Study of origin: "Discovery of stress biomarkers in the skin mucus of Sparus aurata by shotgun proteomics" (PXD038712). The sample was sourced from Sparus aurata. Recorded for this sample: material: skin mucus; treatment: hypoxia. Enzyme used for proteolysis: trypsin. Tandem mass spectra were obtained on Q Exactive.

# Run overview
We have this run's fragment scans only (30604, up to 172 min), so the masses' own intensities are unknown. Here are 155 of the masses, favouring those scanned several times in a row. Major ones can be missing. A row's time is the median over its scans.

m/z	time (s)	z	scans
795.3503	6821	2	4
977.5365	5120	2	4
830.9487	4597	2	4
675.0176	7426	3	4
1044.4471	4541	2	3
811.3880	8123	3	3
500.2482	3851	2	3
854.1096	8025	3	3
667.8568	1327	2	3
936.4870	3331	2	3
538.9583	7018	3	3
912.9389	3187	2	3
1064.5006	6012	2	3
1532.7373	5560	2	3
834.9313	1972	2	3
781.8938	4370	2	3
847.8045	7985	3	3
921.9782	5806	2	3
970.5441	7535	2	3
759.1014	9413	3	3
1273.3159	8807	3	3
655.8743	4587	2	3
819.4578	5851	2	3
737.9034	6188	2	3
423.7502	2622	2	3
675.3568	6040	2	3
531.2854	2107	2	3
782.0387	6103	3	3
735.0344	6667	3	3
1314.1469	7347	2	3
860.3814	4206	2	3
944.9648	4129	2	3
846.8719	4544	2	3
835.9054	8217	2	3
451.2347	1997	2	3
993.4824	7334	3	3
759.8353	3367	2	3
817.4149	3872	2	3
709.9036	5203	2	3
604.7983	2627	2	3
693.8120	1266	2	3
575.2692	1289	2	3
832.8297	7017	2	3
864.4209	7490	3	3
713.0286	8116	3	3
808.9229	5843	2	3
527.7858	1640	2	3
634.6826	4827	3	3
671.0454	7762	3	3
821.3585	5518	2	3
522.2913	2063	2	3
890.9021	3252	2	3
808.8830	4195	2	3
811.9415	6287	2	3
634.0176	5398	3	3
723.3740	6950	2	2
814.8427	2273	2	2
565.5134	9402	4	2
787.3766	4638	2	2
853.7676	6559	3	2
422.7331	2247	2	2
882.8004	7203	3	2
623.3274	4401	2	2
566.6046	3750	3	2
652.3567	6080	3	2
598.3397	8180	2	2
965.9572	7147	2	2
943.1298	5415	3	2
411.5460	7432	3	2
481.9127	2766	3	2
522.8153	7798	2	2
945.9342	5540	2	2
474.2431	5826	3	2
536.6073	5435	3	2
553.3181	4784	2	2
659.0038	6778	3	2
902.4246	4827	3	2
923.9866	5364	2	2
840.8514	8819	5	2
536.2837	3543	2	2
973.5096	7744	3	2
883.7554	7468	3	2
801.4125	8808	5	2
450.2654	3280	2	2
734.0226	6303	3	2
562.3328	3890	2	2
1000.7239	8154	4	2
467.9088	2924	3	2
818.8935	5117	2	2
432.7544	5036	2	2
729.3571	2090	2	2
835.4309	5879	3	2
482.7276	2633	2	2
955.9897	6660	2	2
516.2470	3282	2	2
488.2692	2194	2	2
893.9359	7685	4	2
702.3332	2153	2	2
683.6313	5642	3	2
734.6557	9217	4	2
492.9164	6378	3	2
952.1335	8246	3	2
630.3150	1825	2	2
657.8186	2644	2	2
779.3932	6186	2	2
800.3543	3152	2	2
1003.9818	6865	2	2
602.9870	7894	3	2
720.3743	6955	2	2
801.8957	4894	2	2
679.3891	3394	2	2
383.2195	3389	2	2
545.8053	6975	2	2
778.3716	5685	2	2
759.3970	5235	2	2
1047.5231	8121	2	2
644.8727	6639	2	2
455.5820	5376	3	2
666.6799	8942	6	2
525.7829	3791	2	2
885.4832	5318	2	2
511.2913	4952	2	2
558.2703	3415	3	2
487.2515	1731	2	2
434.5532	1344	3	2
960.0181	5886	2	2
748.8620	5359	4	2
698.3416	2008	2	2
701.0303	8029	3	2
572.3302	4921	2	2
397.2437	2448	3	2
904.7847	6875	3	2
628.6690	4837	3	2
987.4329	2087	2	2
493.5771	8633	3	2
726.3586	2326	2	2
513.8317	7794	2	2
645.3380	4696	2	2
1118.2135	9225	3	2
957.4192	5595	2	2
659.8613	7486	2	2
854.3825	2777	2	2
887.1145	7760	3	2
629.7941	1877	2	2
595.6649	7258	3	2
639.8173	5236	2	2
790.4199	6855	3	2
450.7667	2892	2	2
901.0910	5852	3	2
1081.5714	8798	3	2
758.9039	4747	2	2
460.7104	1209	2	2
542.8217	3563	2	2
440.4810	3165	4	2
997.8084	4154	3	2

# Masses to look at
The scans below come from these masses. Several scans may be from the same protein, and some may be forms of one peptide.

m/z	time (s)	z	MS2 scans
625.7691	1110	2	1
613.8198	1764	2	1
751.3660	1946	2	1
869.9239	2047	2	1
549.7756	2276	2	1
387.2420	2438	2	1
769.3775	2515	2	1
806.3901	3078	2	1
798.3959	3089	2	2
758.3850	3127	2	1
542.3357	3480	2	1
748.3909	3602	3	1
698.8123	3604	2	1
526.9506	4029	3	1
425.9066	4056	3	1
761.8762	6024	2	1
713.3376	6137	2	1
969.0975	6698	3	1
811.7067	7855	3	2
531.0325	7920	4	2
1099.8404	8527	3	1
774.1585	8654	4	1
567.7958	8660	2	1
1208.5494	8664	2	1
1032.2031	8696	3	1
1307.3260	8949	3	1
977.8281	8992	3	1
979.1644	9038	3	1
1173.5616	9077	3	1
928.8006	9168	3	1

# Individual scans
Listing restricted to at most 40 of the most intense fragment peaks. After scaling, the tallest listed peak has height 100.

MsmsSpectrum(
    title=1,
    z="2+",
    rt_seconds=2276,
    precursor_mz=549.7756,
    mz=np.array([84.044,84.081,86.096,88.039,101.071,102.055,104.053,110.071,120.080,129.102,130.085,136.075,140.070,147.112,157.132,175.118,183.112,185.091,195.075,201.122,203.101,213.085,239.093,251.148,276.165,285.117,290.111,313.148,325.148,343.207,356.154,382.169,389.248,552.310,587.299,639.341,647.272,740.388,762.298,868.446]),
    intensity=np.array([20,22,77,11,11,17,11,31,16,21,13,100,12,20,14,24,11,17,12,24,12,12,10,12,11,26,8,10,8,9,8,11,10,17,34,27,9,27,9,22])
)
What each peak is: y1 +R = 175.118 | y2 +T = 276.165 | y3 +L = 389.248 | y4 +Y = 552.310 | y5 +S = 639.341 | y6 +T = 740.388 | y8 +GA = 868.446 | b2-18 = 213.085 | a1 = 102.055 | a2 = 203.101 | immonium E-18 = 84.044 | immonium L/I = 86.096 | immonium Y = 136.075
Shortlist:
* ETGATSYLTR [firm]
From: Tripeptidyl-peptidase 2 (TPP2, A0A671TKE1)

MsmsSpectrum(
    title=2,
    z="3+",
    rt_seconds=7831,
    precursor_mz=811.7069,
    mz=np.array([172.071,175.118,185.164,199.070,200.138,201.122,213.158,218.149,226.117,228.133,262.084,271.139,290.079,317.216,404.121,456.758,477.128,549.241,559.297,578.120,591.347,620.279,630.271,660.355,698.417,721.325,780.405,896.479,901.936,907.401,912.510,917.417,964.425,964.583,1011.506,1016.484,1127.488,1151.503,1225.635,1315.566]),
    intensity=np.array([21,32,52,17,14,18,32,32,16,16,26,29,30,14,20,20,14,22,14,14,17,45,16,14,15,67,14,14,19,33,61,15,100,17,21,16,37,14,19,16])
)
What each peak is: y2 +AK = 218.149 | y3 +V = 317.216 | y6 +EDV = 660.355 | y8 +HV = 896.479 | y9 +D = 1011.506 | y11 +TL = 1225.635 | y16^2 = 901.936 | b2 +C(cam)E = 290.079 | b3 +N = 404.121 | y2-18 = 200.138 | y2-17 = 201.122 | a2 = 262.084
Shortlist:
* C(cam)ENNIDEGLYTLDHVEDVVAK [good]
From: a variant or close relative of Protein kinase domain-containing protein (A0A671YYB6)
Likely co-fragmented peptide: LVSSPC(cam)C(cam)IVTSTYGWTANMER, 3+, precursor 811.37. Ions: y1 = 175.118 | b2 = 213.158 | y4 = 549.241 | y5 = 620.279 | y6 = 721.325 | y7 = 907.401 | b8 = 917.417 | y8 = 964.425 | b9 = 1016.484 | y9 = 1127.488 | y11 = 1315.566

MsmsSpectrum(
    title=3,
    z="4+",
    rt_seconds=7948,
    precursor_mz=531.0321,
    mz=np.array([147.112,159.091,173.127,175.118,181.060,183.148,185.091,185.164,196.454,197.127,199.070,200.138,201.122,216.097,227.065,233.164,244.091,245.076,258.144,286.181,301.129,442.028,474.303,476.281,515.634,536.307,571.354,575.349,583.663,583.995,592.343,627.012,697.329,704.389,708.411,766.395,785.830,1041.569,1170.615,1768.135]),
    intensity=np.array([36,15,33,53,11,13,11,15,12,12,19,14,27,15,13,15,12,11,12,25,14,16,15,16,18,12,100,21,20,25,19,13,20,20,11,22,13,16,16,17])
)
What each peak is: y1 +R = 175.118 | y4 +SIV = 474.303 | y5 +P = 571.354 | y5^2 = 286.181 | y6 +H = 708.411 | y13^3 = 515.634 | y15^3 +GF = 583.663 | b2 +NE = 244.091 | b2-17 = 227.065 | a2 = 216.097 | y15^3+i = 583.995
Shortlist:
* NEEGFLRLPELDHPSIVR [good]
From: Protein kinase domain-containing protein (A0A671YYB6)

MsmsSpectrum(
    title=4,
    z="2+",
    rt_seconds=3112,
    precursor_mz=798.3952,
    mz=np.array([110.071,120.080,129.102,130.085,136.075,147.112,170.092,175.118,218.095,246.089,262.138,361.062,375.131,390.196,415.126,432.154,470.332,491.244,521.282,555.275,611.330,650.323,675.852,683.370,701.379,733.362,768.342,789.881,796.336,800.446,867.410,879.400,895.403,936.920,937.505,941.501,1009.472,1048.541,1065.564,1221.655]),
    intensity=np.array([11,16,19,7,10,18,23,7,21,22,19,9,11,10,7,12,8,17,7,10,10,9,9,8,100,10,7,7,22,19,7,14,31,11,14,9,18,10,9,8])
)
What each peak is: y1 +K = 147.112 | y2 +D = 262.138 | y3 +Q = 390.196 | y4 +T = 491.244 | y6 +PL = 701.379 | y7 +V = 800.446 | y8 +H = 937.505 | y9 +Q = 1065.564 | y11 +GV = 1221.655 | y11^2 = 611.330 | y12^2 +E = 675.852 | b2 +NM = 246.089 | b3 +E = 375.131 | b4 +G = 432.154 | b7 +VQH = 796.336 | b8 +V = 895.403 | y1-18 = 129.102 | y1-17 = 130.085 | y6-18 = 683.370 | y9-17 = 1048.541 | b4-17 = 415.126 | a2 = 218.095 | a7 = 768.342 | a8 = 867.410 | precursor-17^2 = 789.881 | int PLTQD = 555.275 | immonium H = 110.071
Shortlist:
* NMEGVQHVPLTQDK [firm]
From: Proteasome subunit beta (PSMB1, A0A671U3W2)

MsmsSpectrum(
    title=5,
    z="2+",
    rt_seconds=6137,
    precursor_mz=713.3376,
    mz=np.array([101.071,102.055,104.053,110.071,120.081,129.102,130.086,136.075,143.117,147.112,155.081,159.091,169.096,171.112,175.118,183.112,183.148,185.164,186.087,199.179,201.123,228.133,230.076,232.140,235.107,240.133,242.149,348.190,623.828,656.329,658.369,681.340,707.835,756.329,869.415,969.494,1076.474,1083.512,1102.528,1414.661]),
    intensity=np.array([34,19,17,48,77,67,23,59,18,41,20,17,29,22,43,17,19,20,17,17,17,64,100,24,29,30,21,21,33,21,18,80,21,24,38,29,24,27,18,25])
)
What each peak is: y1 +K = 147.112 | y6 = 756.329 | y7 +L = 869.415 | y9 +DV = 1083.512 | b2 +DN = 230.076 | y1-18 = 129.102 | y1-17 = 130.086 | immonium F = 120.081
Shortlist:
* DNIDVLC(cam)NFSTK [good]
From: NOP2 nucleolar protein homolog (yeast) (NOP2, A0A671WIP9)

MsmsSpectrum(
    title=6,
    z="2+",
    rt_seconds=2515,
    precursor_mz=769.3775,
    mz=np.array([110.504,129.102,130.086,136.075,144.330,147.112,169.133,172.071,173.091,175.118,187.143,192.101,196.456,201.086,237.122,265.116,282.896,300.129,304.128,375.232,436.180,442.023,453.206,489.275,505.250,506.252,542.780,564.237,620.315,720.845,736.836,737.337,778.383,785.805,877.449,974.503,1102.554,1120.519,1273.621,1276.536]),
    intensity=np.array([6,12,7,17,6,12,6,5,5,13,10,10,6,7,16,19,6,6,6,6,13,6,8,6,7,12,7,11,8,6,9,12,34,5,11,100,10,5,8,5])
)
What each peak is: y1 +R = 175.118 | y3 +VT = 375.232 | y4 +N = 489.275 | y5 +M = 620.315 | y7 +GT = 778.383 | y8 +V = 877.449 | y9 +P = 974.503 | y10 +Q = 1102.554 | y12 +GN = 1273.621 | b2 +YT = 265.116 | b4 +GN = 436.180 | b5 +Q = 564.237 | y10-18^2 = 542.780 | b3-18 = 304.128 | a2 = 237.122 | int GN = 172.071 | int GNQ = 300.129 | immonium Y = 136.075
Shortlist:
* YTGNQPVGTMNVTR [firm]
From: E3 ubiquitin-protein ligase (LOC115584388, A0A671XRB0)

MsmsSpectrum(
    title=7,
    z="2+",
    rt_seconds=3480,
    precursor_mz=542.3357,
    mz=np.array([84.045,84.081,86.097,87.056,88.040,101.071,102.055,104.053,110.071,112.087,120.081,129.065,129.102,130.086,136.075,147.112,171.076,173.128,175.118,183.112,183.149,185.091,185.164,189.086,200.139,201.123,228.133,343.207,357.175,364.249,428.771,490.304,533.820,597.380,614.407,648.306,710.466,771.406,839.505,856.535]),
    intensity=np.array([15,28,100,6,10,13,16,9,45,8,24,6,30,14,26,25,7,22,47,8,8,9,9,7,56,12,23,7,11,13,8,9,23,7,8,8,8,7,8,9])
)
What each peak is: y1 +R = 175.118 | y5 = 614.407 | y6^2 +L = 364.249 | y7 +E = 856.535 | y7^2 = 428.771 | b2 +NI = 228.133 | b3 +E = 357.175 | y5-17 = 597.380 | y6-17 = 710.466 | y7-17 = 839.505 | a1 = 87.056 | a2 = 200.139 | precursor-17^2 = 533.820 | immonium E-18 = 84.045 | immonium L/I = 86.097 | immonium E = 102.055 | immonium R-17 = 112.087
Shortlist:
* NIELAVIRR [firm]
From: Proteasome subunit alpha type (PSMA8, A0A671YLA8)

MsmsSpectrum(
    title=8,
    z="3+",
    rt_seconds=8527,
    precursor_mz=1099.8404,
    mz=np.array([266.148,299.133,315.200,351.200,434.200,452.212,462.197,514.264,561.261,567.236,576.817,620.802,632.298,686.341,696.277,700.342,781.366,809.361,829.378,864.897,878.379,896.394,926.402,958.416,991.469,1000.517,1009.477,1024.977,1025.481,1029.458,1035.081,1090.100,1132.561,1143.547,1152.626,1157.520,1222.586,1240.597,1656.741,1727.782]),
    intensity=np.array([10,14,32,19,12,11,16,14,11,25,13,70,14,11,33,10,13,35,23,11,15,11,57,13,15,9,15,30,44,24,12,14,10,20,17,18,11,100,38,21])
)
What each peak is: y3 +FGK = 351.200 | y4 +Y = 514.264 | y5 +W = 700.342 | y6 +E = 829.378 | y7 +E = 958.416 | y8 +A = 1029.458 | y9 +Q = 1157.520 | y14 = 1656.741 | y15 +A = 1727.782 | b9 = 896.394 | b10 +I = 1009.477 | b9-18 = 878.379 | b10-18 = 991.469 | int PSN = 299.133 | int PSNY = 462.197 | int PSNYV = 561.261 | int PSNYVA = 632.298
Shortlist:
* SLTTGESGYIPSNYVAPSDSIQAEEWYFGK selected as M+1 [good]

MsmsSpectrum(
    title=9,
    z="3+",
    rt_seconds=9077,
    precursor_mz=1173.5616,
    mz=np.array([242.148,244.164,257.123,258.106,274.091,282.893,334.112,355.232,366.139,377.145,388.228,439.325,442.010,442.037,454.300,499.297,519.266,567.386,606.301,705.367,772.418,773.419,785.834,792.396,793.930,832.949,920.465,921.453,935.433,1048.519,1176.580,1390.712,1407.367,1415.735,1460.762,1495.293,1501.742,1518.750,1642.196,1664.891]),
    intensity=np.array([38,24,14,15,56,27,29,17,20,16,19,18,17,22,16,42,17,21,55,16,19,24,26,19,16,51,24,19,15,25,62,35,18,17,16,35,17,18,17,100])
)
What each peak is: y3 +NVR = 388.228 | y4 +M = 519.266 | y5 +S = 606.301 | y6 +V = 705.367 | y7 +S = 792.396 | y8 +Q = 920.465 | y9 +Q = 1048.519 | y10 +Q = 1176.580 | y12 +TL = 1390.712 | y13 +Q = 1518.750 | y13-17 = 1501.742
Shortlist:
* MEGMLSGFQSDLSSISSEIQTLQQQSVSMNVR selected as M+1 [good]
From: Vacuolar protein sorting-associated protein 52 homolog (VPS52, A0A671TMC8)

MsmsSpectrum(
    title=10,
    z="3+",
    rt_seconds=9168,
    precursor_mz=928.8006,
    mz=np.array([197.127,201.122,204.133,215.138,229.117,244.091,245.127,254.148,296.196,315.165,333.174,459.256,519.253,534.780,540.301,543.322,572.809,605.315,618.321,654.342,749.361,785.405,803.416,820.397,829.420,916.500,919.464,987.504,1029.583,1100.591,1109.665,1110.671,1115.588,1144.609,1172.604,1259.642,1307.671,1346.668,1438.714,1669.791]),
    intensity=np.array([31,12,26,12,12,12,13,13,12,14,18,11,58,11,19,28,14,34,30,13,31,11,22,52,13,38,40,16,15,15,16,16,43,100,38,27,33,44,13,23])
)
What each peak is: y2 +GK = 204.133 | y3 +E = 333.174 | y4 +W = 519.253 | y5 +V = 618.321 | y6 +M = 749.361 | y7 +A = 820.397 | y8 +V = 919.464 | y10 +PV = 1115.588 | y11 +G = 1172.604 | y12 +S = 1259.642 | y13 +S = 1346.668 | b5 = 605.315 | b7 +PT = 803.416 | b8 +L = 916.500 | b9 +I = 1029.583 | b10 +D = 1144.609 | b10^2 = 572.809 | b11 +Y = 1307.671 | b11^2 = 654.342 | b12 +M = 1438.714 | b15 +SSG = 1669.791 | y3-18 = 315.165 | b7-18 = 785.405 | int PV = 197.127 | int ID-28 = 201.122 | int TL = 215.138 | int ID = 229.117 | int PF = 245.127 | int GPV = 254.148 | int PVV = 296.196 | int FPTL = 459.256 | int PTLID = 540.301
Shortlist:
* GRPFFPTLIDYMSSGPVVAMVWEGK [firm]
From: Nucleoside diphosphate kinase (LOC115571334, A0A671VSM6)

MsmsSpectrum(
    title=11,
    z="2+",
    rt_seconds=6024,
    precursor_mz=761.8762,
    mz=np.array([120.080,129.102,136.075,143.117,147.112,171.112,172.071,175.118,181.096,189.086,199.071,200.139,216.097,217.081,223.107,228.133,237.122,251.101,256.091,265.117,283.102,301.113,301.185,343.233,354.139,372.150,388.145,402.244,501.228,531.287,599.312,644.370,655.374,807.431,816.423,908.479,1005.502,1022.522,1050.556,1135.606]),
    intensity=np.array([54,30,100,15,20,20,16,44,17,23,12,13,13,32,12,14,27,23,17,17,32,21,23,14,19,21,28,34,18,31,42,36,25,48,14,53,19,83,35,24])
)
What each peak is: y1 +R = 175.118 | y4 +GAV = 402.244 | y5 +E = 531.287 | y6 +I = 644.370 | y7 +Y = 807.431 | y8 +T = 908.479 | y9 +N = 1022.522 | y10 +L = 1135.606 | b2 +DT = 217.081 | b4 +GN = 388.145 | b5 +L = 501.228 | y9-17 = 1005.502 | b2-18 = 199.071 | b3-18 = 256.091 | a2 = 189.086 | int AV-28 = 143.117 | int AV = 171.112 | int GN = 172.071 | int NL-28 = 200.139 | int NT = 216.097 | int NL = 228.133 | int TY-28 = 237.122 | int TY = 265.117 | immonium Y = 136.075
Shortlist:
* DTGNLNTYIEGAVR [firm]
From: Protein kinase domain-containing protein (A0A671YYB6)
Likely co-fragmented peptide: EGNAVFTFPNTPVK, 2+, precursor 760.89. Ions: y1 = 147.112 | b3 = 301.113 | y3 = 343.233 | b4 = 372.150 | y6 = 655.374 | y9 = 1050.556

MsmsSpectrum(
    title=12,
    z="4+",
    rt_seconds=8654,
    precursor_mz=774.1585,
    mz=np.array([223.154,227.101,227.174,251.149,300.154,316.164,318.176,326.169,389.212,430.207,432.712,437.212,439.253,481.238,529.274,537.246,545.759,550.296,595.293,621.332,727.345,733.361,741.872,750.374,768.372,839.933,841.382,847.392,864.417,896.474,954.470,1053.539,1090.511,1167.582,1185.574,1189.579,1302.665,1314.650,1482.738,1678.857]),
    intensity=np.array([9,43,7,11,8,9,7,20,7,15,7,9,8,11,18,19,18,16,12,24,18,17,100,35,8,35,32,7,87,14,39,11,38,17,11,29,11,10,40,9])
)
What each peak is: y3 +GNK = 318.176 | y4 +A = 389.212 | y8 = 727.345 | y9 +N = 841.382 | y10 +I = 954.470 | y11 +V = 1053.539 | y12 +N = 1167.582 | y13 +F = 1314.650 | y15 +PA = 1482.738 | y15^2 = 741.872 | y17 +PV = 1678.857 | y17^2 = 839.933 | y18^2 +L = 896.474 | b2 +HI = 251.149 | b4 +AD = 437.212 | b5 +L = 550.296 | b6 +A = 621.332 | b7 +E = 750.374 | b8 +N = 864.417 | b8^2 = 432.712 | b9^2 +P = 481.238 | b10 +E = 1090.511 | b10^2 = 545.759 | b11 +V = 1189.579 | b11^2 = 595.293 | b12 +I = 1302.665 | y15-17^2 = 733.361 | b8-17 = 847.392 | b10-17^2 = 537.246 | a2 = 223.154 | int PE = 227.101 | int IL = 227.174 | int IAD = 300.154 | int PAF = 316.164 | int PEV = 326.169 | int PAFN = 430.207 | int PEVI = 439.253 | int PAFNV = 529.274
Shortlist:
* HIADLAENPEVILPVPAFNVINGGSHAGNK [firm]
From: phosphopyruvate hydratase (eno1b, A0A671XLL4)

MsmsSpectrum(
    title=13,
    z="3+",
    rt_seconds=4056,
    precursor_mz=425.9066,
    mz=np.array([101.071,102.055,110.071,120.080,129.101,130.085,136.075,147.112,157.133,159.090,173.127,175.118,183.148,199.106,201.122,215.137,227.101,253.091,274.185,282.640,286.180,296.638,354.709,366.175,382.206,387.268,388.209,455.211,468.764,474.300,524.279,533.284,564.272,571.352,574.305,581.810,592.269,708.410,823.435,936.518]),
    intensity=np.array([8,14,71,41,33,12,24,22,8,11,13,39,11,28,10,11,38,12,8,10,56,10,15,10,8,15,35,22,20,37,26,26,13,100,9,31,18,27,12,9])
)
Compared with scan 3, the neutral mass is about 845.40 Da lighter. Recurring here: scan 3's y1, y4, y5, y5^2 and y6.
What each peak is: y1 +R = 175.118 | y2 +V = 274.185 | y3 +I = 387.268 | y4 +S = 474.300 | y5 +P = 571.352 | y5^2 = 286.180 | y6 +H = 708.410 | y6^2 = 354.709 | y7 +D = 823.435 | y8 +L = 936.518 | y8^2 = 468.764 | y9^2 +E = 533.284 | y10^2 +P = 581.810 | y10^3 = 388.209 | y9-18^2 = 524.279 | a2 = 183.148 | int SI-28 = 173.127 | int PE-28 = 199.106 | int SI = 201.122 | int PE = 227.101 | int DH = 253.091 | int LDH = 366.175 | int PELD = 455.211 | int PELDH = 592.269 | immonium E = 102.055 | immonium H = 110.071
Shortlist:
* LPELDHPSIVR [firm]
From: Protein kinase domain-containing protein (A0A671YYB6)

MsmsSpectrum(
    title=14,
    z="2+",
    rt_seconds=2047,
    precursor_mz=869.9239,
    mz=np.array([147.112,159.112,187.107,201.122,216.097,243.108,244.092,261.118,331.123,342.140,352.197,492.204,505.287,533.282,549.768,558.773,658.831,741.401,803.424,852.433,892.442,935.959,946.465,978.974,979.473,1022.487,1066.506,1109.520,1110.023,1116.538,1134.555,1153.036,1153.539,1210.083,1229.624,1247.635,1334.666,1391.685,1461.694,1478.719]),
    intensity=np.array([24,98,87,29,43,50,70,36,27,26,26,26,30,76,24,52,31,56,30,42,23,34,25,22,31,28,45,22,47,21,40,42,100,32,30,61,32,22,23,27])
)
What each peak is: y3 +QGG = 261.118 | y6 +SGS = 492.204 | b5 = 533.282 | b9 = 946.465 | b11 +ST = 1134.555 | b12 +L = 1247.635 | b13 +S = 1334.666 | b14 +G = 1391.685 | b15 +S = 1478.719 | y3-18 = 243.108 | y3-17 = 244.092 | y4-17 = 331.123 | b11-18 = 1116.538 | b11-18^2 = 558.773 | b12-18 = 1229.624 | b13-18^2 = 658.831 | b15-17 = 1461.694 | a5 = 505.287
Shortlist:
* IGPQHPTTNSTLSGSQGG [good]
From: RAB2A, member RAS oncogene family (RAB2A, A0A671XT78)

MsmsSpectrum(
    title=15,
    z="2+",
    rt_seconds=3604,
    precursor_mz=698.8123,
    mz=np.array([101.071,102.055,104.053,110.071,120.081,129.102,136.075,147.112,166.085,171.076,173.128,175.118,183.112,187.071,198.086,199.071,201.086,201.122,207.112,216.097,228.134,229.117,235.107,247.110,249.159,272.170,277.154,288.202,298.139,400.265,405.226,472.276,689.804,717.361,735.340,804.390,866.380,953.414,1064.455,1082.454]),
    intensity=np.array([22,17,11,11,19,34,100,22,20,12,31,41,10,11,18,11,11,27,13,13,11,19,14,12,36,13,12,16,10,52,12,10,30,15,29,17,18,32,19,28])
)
What each peak is: y1 +R = 175.118 | y3 +VM = 405.226 | y6 +SQD = 735.340 | y7 +M = 866.380 | y8 +S = 953.414 | y9 +E = 1082.454 | b2 +QS = 216.097 | b2-18 = 198.086 | b2-17 = 199.071 | b3-17 = 298.139 | a1 = 101.071 | precursor-18^2 = 689.804 | immonium E = 102.055 | immonium M = 104.053
Shortlist:
* QSVESMSQDVMR [firm]
From: Vacuolar protein sorting-associated protein 52 homolog (VPS52, A0A671TMC8)

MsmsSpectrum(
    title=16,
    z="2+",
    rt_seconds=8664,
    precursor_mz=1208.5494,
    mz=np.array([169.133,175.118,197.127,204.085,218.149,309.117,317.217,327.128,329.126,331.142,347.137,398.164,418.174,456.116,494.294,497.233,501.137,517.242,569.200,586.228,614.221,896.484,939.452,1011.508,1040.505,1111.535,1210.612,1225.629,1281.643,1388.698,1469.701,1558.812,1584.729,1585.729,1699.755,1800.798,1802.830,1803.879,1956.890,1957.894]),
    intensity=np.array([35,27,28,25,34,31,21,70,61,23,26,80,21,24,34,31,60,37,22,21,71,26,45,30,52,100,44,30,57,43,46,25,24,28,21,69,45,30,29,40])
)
What each peak is: y2 +AK = 218.149 | y3 +V = 317.217 | y8 = 896.484 | y9 +D = 1011.508 | y11 +TL = 1225.629 | y12 +Y = 1388.698 | y14 +GL = 1558.812 | b4 = 501.137 | b5 +I = 614.221 | a5 = 586.228
Shortlist:
* C(pyrocam)ENNIDEGLYTLDHVEDVVAK [speculative]
From: a variant or close relative of Protein kinase domain-containing protein (A0A671YYB6), if the peptide is right

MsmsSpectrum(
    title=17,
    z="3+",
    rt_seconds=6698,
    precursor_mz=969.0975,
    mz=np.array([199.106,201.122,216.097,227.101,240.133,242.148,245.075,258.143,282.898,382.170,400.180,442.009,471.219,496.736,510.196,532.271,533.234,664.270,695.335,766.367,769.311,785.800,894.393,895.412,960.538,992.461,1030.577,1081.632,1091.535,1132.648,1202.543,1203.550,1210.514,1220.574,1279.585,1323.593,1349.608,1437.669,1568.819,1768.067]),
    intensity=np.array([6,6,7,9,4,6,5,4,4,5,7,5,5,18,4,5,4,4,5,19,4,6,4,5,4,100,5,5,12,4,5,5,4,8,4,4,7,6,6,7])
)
What each peak is: y4 = 532.271 | y5 +Y = 695.335 | y6 +A = 766.367 | y7 +E = 895.412 | y8 +P = 992.461 | y8^2 = 496.736 | y9 +V = 1091.535 | y10 +E = 1220.574 | y11 +E = 1349.608 | b4 = 510.196 | b7 +TAS = 769.311 | y2-18 = 245.075 | y10-17 = 1203.550 | b6-18 = 664.270 | int PE-28 = 199.106 | int SL = 201.122 | int SQ = 216.097 | int PE = 227.101 | int LQ = 242.148
Shortlist:
* MSQYTASLQNTSDEEEVPEAYLRED [good]
From: Direct IAP-binding protein with low pI (LOC115566482, A0A671YJA3)

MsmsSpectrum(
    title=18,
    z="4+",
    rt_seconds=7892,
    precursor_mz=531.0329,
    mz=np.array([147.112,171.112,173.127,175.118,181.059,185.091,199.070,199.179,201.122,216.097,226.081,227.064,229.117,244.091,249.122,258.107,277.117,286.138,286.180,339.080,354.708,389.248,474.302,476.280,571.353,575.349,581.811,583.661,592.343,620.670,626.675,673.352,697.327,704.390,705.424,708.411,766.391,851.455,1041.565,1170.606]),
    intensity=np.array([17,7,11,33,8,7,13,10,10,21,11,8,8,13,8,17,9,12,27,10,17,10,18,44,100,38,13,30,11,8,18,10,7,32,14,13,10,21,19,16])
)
Same precursor as scan 3. Recurring here: that scan's b2, y1, y4, y5, y5^2, y6 and y15^3.
What each peak is: y1 +R = 175.118 | y4 +SIV = 474.302 | y5 +P = 571.353 | y5^2 = 286.180 | y6 +H = 708.411 | y6^2 = 354.708 | y10^2 = 581.811 | y15^3 = 583.661 | y16^3 +E = 626.675 | b2 +NE = 244.091 | b2-18 = 226.081 | b2-17 = 227.064 | a2 = 216.097 | int SI-28 = 173.127 | int PS = 185.091 | int SI = 201.122 | int LD = 229.117
Shortlist:
* NEEGFLRLPELDHPSIVR [good]
From: Protein kinase domain-containing protein (A0A671YYB6)
Likely co-fragmented peptide: AGEVLGDVFEVSTIR, 3+, precursor 531.28. Ions: b3 = 258.107 | y3 = 389.248 | y4 = 476.280 | y5 = 575.349 | y6 = 704.390 | y7 = 851.455

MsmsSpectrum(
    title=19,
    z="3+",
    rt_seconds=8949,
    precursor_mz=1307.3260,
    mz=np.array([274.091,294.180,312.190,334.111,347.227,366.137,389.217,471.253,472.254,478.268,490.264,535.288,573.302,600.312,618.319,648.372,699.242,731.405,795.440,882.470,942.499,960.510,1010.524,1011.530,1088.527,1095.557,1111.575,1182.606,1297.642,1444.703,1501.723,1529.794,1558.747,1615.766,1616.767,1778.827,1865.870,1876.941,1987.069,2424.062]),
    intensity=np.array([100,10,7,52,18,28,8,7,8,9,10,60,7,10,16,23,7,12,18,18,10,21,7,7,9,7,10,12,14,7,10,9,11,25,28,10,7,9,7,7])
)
What each peak is: y3 +ISK = 347.227 | y4 +M = 478.268 | y5 +G = 535.288 | y6 +I = 648.372 | y7 +F = 795.440 | y8 +S = 882.470 | y9 +Q = 1010.524 | y10 +T = 1111.575 | y11 +A = 1182.606 | y12 +D = 1297.642 | y13 +F = 1444.703 | y14 +G = 1501.723 | y15 +G = 1558.747 | y16 +G = 1615.766 | y17 +Y = 1778.827 | y18 +S = 1865.870 | b3 +FIQ = 389.217 | b4 +T = 490.264 | b6 +GA = 618.319 | b7 +I = 731.405 | b10 +TGA = 960.510 | b4-18 = 472.254 | b6-18 = 600.312 | b10-18 = 942.499 | int PIT-18 = 294.180 | int PIT = 312.190 | y9+i = 1011.530 | y16+i = 1616.767
Shortlist:
* FIQTGAITGAPITILGQEQDSYGGGFDATQSFIGMISK [good]
From: Pentraxin family member (LOC115566838, A0A671WZA6)

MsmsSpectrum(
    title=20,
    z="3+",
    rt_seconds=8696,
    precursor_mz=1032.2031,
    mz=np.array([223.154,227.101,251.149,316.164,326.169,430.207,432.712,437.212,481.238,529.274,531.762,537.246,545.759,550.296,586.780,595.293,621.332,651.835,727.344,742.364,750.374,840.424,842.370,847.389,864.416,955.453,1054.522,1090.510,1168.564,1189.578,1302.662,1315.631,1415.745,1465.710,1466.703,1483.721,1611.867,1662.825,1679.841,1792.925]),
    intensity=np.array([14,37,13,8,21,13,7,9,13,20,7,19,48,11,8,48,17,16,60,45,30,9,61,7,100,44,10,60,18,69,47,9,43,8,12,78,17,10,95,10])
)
Relative to scan 12, the neutral mass is about 0.98 Da heavier. The peaks in common include that scan's b8^2, b9^2, b10, b10^2, b11, b11^2, b12 and y8. Moved by the same mass: scan 12's y9 to 842.370, y10 to 955.453, y11 to 1054.522, y12 to 1168.564, y13 to 1315.631.
What each peak is: y8 = 727.344 | y9 +N(deam) = 842.370 | y10 +I = 955.453 | y11 +V = 1054.522 | y12 +N = 1168.564 | y13 +F = 1315.631 | y15 +PA = 1483.721 | y15^2 = 742.364 | y17 +PV = 1679.841 | y17^2 = 840.424 | y18 +L = 1792.925 | b2 +HI = 251.149 | b4 +AD = 437.212 | b5 +L = 550.296 | b6 +A = 621.332 | b7 +E = 750.374 | b8 +N = 864.416 | b8^2 = 432.712 | b9^2 +P = 481.238 | b10 +E = 1090.510 | b10^2 = 545.759 | b11 +V = 1189.578 | b11^2 = 595.293 | b12 +I = 1302.662 | b12^2 = 651.835 | b13 +L = 1415.745 | b15 +PV = 1611.867 | y15-18 = 1465.710 | y15-17 = 1466.703 | y17-17 = 1662.825 | b8-17 = 847.389 | b10-17^2 = 537.246 | b11-17^2 = 586.780 | a2 = 223.154 | int PE = 227.101 | int PAF = 316.164 | int PEV = 326.169 | int PAFN = 430.207 | int PAFNV = 529.274
Shortlist:
* HIADLAENPEVILPVPAFNVIN(deam)GGSHAGNK [firm]
From: phosphopyruvate hydratase (eno1b, A0A671XLL4)

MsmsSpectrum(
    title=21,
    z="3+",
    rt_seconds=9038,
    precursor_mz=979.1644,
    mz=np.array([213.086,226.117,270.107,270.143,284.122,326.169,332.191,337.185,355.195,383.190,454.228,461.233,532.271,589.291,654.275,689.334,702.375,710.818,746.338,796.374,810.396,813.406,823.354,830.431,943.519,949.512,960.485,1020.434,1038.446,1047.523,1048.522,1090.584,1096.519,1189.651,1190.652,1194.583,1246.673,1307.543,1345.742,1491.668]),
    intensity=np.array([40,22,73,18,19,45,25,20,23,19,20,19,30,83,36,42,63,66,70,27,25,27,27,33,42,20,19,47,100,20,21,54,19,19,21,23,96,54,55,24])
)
What each peak is: y3 +NAK = 332.191 | y4 +E = 461.233 | y5 +A = 532.271 | y6 +G = 589.291 | y7 +I = 702.375 | y8 +Q = 830.431 | y9 +L = 943.519 | y10 +F = 1090.584 | y11 +V = 1189.651 | y12 +G = 1246.673 | y13 +V = 1345.742 | y19^2 = 949.512 | b8 = 823.354 | b10 +SQ = 1038.446 | b13 +PDG = 1307.543 | b15 +LA = 1491.668 | y8-17 = 813.406 | b10-18 = 1020.434 | int PD = 213.086 | int QP = 226.117 | int PDG = 270.107 | int PDGL = 383.190 | int PDGLA = 454.228 | y11+i = 1190.652
Shortlist:
* YPSFGEAASQPDGLAVVGVFLQIGAENAK [firm]
From: Carbonic anhydrase (LOC115570135, A0A671WE83)

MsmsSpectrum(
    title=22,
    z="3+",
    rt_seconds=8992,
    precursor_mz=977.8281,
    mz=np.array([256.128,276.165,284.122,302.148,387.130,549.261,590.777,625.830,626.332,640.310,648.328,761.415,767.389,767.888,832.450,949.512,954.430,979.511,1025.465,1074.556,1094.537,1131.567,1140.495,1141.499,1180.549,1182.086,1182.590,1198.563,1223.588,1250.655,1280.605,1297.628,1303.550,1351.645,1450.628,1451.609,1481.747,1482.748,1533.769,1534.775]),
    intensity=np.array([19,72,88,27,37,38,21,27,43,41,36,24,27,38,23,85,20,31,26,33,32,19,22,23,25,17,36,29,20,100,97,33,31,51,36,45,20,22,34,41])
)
What each peak is: y2 +TR = 276.165 | y5 +ASD = 549.261 | y6 +V = 648.328 | y7 +I = 761.415 | y8 +A = 832.450 | y9 +F = 979.511 | y10 +D = 1094.537 | y11 +E = 1223.588 | y12 +G = 1280.605 | y13 +A = 1351.645 | b11 = 1198.563 | b12 +V = 1297.628 | b14 +LA = 1481.747 | b11-18 = 1180.549 | b11-18^2 = 590.777 | b12-18^2 = 640.310 | b14+i = 1482.748
Shortlist:
* RFSPYAFNGGTVLAVAGEDFAIVASDTR [good]
From: Proteasome subunit beta (PSMB1, A0A671U3W2)

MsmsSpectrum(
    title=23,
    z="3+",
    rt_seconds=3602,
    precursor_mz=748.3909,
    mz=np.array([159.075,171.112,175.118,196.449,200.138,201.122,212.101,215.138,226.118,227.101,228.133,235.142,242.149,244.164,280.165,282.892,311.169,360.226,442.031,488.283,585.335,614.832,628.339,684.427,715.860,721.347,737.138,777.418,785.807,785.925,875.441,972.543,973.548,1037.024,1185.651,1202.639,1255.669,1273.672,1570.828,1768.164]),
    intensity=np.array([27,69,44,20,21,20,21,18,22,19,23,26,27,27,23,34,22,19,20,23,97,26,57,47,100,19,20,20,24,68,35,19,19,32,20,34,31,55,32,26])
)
What each peak is: y4 = 488.283 | y5 +P = 585.335 | y9 = 972.543 | y11 +TE = 1202.639 | y12 +A = 1273.672 | y15 +PTV = 1570.828 | y15^2 = 785.925 | y21^2 = 1037.024 | b2 +AV = 171.112 | b3 +G = 228.133 | y12-18 = 1255.669 | y12-18^2 = 628.339 | y15-17^2 = 777.418 | b4-18 = 311.169 | a3 = 200.138 | int GT = 159.075 | int TV = 201.122 | y9+i = 973.548
Shortlist:
* AVGTADSAPTVATESTAKPPPFK [good]
From: INO80 complex subunit C (INO80C, A0A671U6N1)

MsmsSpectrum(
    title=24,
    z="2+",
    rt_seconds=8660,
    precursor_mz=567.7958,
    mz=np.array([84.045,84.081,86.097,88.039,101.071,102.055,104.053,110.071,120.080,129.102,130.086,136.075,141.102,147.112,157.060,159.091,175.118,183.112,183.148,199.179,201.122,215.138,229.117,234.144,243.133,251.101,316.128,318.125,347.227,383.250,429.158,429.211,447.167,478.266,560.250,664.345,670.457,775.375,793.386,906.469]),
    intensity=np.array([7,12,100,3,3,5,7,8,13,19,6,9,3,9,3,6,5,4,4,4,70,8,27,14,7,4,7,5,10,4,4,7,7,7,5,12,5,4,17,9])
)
What each peak is: y1 +K = 147.112 | y2 +S = 234.144 | y3 +I = 347.227 | y4 +M = 478.266 | y5 +W = 664.345 | y6 +E = 793.386 | y7 +I = 906.469 | b2 +DL = 229.117 | y1-18 = 129.102 | y1-17 = 130.086 | y6-18 = 775.375 | a1 = 88.039 | a2 = 201.122 | int IE-28 = 215.138 | int IE = 243.133 | int EW = 316.128 | int WM = 318.125 | int EWM-18 = 429.158 | int IEW = 429.211 | int EWM = 447.167 | int IEWM = 560.250 | immonium E-18 = 84.045 | immonium K-17 = 84.081 | immonium L/I = 86.097 | immonium E = 102.055 | immonium M = 104.053 | immonium W = 159.091
Shortlist:
* DLIEWMISK [firm]
From: Protein kinase domain-containing protein (A0A671YYB6)

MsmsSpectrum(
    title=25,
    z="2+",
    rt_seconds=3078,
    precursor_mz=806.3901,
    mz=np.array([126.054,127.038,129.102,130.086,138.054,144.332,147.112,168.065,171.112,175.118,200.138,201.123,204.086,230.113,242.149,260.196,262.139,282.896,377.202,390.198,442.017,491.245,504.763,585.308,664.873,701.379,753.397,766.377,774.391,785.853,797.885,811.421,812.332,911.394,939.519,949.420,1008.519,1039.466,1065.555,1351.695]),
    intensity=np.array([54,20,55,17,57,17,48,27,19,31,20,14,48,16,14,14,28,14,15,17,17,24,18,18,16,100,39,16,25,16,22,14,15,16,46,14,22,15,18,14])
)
Relative to scan 4, the neutral mass is about 15.99 Da heavier. Shared peaks include that scan's y1, y2, y3, y4, y6 and y9. Moved by the same mass: that scan's b7 to 812.332, b8 to 911.394.
What each peak is: y1 +K = 147.112 | y2 +D = 262.139 | y3 +Q = 390.198 | y4 +T = 491.245 | y6 +PL = 701.379 | y9 +QHV = 1065.555 | b7 = 812.332 | b8 +V = 911.394 | y1-18 = 129.102 | y1-17 = 130.086 | precursor-64^2 = 774.391
Shortlist:
* NM(ox)EGVQHVPLTQDK [firm]
From: Proteasome subunit beta (PSMB1, A0A671U3W2)

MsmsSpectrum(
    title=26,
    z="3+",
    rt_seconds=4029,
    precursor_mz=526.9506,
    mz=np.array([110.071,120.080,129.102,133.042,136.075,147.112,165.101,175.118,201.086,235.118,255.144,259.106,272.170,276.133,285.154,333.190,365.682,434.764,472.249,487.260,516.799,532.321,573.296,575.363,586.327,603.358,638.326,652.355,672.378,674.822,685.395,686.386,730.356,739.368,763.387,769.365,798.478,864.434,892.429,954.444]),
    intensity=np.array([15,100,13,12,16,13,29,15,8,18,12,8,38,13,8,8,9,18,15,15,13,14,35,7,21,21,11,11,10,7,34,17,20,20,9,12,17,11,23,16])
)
What each peak is: y1 +R = 175.118 | y3^2 +PG = 165.101 | y5 +GT = 487.260 | y6 +V = 586.327 | y7 +V = 685.395 | y8 +I = 798.478 | y10^2 +PH = 516.799 | y13^2 +AEA = 652.355 | b2 +FQ = 276.133 | y6-17^2 = 285.154 | b2-17 = 259.106 | int AE = 201.086 | int PH = 235.118 | int PHIVVG = 603.358 | immonium H = 110.071 | immonium F = 120.080
Shortlist:
* FQAEAPHIVVGTPGR [firm]
From: a variant or close relative of RNA helicase (LOC115589498, A0A671XKQ0)

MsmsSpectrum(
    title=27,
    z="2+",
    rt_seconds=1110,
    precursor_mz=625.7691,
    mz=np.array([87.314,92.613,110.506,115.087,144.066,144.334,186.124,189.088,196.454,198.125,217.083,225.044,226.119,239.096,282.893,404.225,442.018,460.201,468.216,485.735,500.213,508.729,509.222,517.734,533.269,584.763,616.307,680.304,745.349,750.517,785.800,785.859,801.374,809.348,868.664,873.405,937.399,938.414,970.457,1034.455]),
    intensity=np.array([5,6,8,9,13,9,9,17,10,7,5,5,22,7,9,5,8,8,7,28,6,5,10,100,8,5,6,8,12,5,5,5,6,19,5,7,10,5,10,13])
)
What each peak is: y3 +QTR = 404.225 | y4 +E = 533.269 | y5 +M(ox) = 680.304 | y6 +E = 809.348 | y7 +Q = 937.399 | y8 +P = 1034.455 | y8^2 = 517.734 | b2 +DT = 217.083 | y5-64 = 616.307 | y6-64 = 745.349 | y7-64 = 873.405 | y7-18^2 = 460.201 | y8-64 = 970.457 | y8-64^2 = 485.735 | y8-18^2 = 508.729 | y8-17^2 = 509.222 | a2 = 189.088 | int PQ-28 = 198.125 | int PQ = 226.119
Shortlist:
* DTPQEM(ox)EQTR [firm]
From: Cullin-2 (CUL2, A0A671YU05)

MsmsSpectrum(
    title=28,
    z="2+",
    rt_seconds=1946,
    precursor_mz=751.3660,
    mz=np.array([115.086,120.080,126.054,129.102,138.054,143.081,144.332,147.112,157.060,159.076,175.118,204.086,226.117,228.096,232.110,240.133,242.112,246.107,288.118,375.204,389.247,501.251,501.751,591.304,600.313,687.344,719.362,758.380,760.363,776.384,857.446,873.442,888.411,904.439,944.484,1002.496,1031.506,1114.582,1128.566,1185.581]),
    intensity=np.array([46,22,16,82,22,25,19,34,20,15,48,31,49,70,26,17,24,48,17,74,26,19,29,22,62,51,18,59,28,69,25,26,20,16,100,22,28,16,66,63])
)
What each peak is: y1 +K = 147.112 | y3 +PM = 375.204 | y5 +PQ = 600.313 | y6 +S = 687.344 | y7 +A = 758.380 | y8 +V = 857.446 | y9 +S = 944.484 | y10 +S = 1031.506 | y11 +P = 1128.566 | y12 +G = 1185.581 | b3 +SSA = 246.107 | y1-18 = 129.102 | b2-18 = 157.060 | b3-18 = 228.096 | int AA-28 = 115.086 | int AA = 143.081 | int SA = 159.076 | int PQ = 226.117 | int GPS = 242.112
Shortlist:
* SSAAGPSSVASPQPMK [firm]
From: Cyclin-K (CCNK, A0A671V1P5)

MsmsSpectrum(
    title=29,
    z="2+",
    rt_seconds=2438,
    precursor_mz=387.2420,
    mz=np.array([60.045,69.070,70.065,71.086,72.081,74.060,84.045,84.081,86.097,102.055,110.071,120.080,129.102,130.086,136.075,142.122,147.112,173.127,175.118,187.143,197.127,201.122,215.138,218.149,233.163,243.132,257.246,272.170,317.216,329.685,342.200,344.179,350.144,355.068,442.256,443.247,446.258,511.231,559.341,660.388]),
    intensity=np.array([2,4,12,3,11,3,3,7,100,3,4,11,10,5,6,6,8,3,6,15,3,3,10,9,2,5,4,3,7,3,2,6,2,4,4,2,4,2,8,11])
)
What each peak is: y1 +K = 147.112 | y2 +A = 218.149 | y3 +V = 317.216 | y4 +E = 446.258 | y5 +L = 559.341 | y6 +T = 660.388 | b2 +IT = 215.138 | y1-18 = 129.102 | y1-17 = 130.086 | y2-17 = 201.122 | b2-18 = 197.127 | a2 = 187.143 | int LE = 243.132 | int LEV = 342.200 | int TLE = 344.179 | int TLEV = 443.247 | immonium V = 72.081 | immonium T = 74.060 | immonium E-18 = 84.045 | immonium K-17 = 84.081 | immonium L/I = 86.097 | immonium E = 102.055
Shortlist:
* ITLEVAK [good]

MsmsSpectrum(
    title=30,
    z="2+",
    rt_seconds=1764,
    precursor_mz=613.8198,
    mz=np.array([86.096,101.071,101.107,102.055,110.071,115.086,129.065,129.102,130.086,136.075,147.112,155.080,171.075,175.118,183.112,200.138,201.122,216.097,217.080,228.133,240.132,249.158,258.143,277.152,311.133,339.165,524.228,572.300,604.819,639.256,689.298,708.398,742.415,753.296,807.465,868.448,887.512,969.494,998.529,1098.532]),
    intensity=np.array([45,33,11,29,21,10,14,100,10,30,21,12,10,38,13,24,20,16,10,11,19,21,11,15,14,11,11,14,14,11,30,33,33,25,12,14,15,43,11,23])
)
What each peak is: y1 +R = 175.118 | y8 = 868.448 | y9 +T = 969.494 | y10 +E = 1098.532 | b2 +KE = 258.143 | b2-18 = 240.132 | a1 = 101.107 | precursor-18^2 = 604.819 | immonium L/I = 86.096 | immonium E = 102.055 | immonium Y = 136.075
Shortlist:
* KETGATSYLTR [good]
From: Tripeptidyl-peptidase 2 (TPP2, A0A671TKE1)

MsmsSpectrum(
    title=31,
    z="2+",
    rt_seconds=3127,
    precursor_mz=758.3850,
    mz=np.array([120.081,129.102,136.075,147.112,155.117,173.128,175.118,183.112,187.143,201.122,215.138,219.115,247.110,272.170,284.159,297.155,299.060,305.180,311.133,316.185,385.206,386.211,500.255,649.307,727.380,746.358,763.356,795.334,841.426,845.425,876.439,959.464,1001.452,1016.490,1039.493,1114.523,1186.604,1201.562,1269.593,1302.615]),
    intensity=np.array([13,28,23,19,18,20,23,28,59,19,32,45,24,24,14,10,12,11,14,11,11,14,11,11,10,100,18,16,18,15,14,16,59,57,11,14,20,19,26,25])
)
What each peak is: y1 +R = 175.118 | y5 = 649.307 | y6 +P = 746.358 | y7 +V = 845.425 | y8 +N = 959.464 | y9 +G = 1016.490 | y11 +GL = 1186.604 | b2 +VT = 201.122 | b2-18 = 183.112 | a2 = 173.128
Shortlist:
* VTEGLGNVPNQTMR [firm]
From: Mediator of RNA polymerase II transcription subunit 24 (MED24, A0A671W471)

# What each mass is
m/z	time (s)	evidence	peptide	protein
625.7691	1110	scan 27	DTPQEM(ox)EQTR	CUL2
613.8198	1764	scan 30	KETGATSYLTR	TPP2
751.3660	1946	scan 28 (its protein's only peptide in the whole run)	SSAAGPSSVASPQPMK	CCNK (rests on one peptide)
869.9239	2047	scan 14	IGPQHPTTNSTLSGSQGG	RAB2A
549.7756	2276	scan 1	ETGATSYLTR	TPP2
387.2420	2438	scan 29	ITLEVAK	-
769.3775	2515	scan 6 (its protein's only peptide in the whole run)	YTGNQPVGTMNVTR	E3 ubiquitin-protein ligase (A0A671XRB0) (rests on one peptide)
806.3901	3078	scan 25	NM(ox)EGVQHVPLTQDK	PSMB1
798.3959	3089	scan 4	NMEGVQHVPLTQDK	PSMB1
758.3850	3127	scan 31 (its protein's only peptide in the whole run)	VTEGLGNVPNQTMR	MED24 (rests on one peptide)
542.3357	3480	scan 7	NIELAVIRR	PSMA8
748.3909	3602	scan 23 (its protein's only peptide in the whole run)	AVGTADSAPTVATESTAKPPPFK	INO80C (rests on one peptide)
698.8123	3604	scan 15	QSVESMSQDVMR	VPS52
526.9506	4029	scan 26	FQAEAPHIVVGTPGR	a variant or close relative of RNA helicase (A0A671XKQ0)
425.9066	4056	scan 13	LPELDHPSIVR	Protein kinase domain-containing protein (A0A671YYB6)
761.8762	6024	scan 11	DTGNLNTYIEGAVR	Protein kinase domain-containing protein (A0A671YYB6)
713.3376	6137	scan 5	DNIDVLC(cam)NFSTK	NOP2
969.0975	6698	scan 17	MSQYTASLQNTSDEEEVPEAYLRED	Direct IAP-binding protein with low pI (A0A671YJA3)
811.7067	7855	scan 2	C(cam)ENNIDEGLYTLDHVEDVVAK	a variant or close relative of Protein kinase domain-containing protein (A0A671YYB6)
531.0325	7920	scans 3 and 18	NEEGFLRLPELDHPSIVR	Protein kinase domain-containing protein (A0A671YYB6)
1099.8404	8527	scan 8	SLTTGESGYIPSNYVAPSDSIQAEEWYFGK selected as M+1	-
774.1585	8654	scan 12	HIADLAENPEVILPVPAFNVINGGSHAGNK	eno1b
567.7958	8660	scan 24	DLIEWMISK	Protein kinase domain-containing protein (A0A671YYB6)
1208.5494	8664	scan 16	C(pyrocam)ENNIDEGLYTLDHVEDVVAK (only a guess)	a variant or close relative of Protein kinase domain-containing protein (A0A671YYB6), if the peptide is right
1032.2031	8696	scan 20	HIADLAENPEVILPVPAFNVIN(deam)GGSHAGNK	eno1b
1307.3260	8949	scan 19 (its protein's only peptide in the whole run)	FIQTGAITGAPITILGQEQDSYGGGFDATQSFIGMISK	Pentraxin family member (A0A671WZA6) (rests on one peptide)
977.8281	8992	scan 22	RFSPYAFNGGTVLAVAGEDFAIVASDTR	PSMB1
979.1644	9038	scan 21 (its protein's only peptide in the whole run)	YPSFGEAASQPDGLAVVGVFLQIGAENAK	Carbonic anhydrase (A0A671WE83) (rests on one peptide)
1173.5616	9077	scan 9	MEGMLSGFQSDLSSISSEIQTLQQQSVSMNVR selected as M+1	VPS52
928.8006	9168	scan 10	GRPFFPTLIDYMSSGPVVAMVWEGK	Nucleoside diphosphate kinase (A0A671VSM6)

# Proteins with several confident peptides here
- Scans 1 and 30: 2 peptides of Tripeptidyl-peptidase 2 (TPP2, A0A671TKE1). These scans cover residues 19-29 of its 1335 residues.
- Scans 2, 3, 11, 13, 18 and 24: 5 peptides of Protein kinase domain-containing protein (A0A671YYB6) or of its close relatives. Scan 16 may belong here too.
- Scans 4, 22 and 25: 2 peptides of Proteasome subunit beta (PSMB1, A0A671U3W2). These scans cover residues 25-52 and 181-194 of its 237 residues.
- Scans 9 and 15: 2 peptides of Vacuolar protein sorting-associated protein 52 homolog (VPS52, A0A671TMC8). These scans cover residues 118-149 and 649-660 of its 721 residues.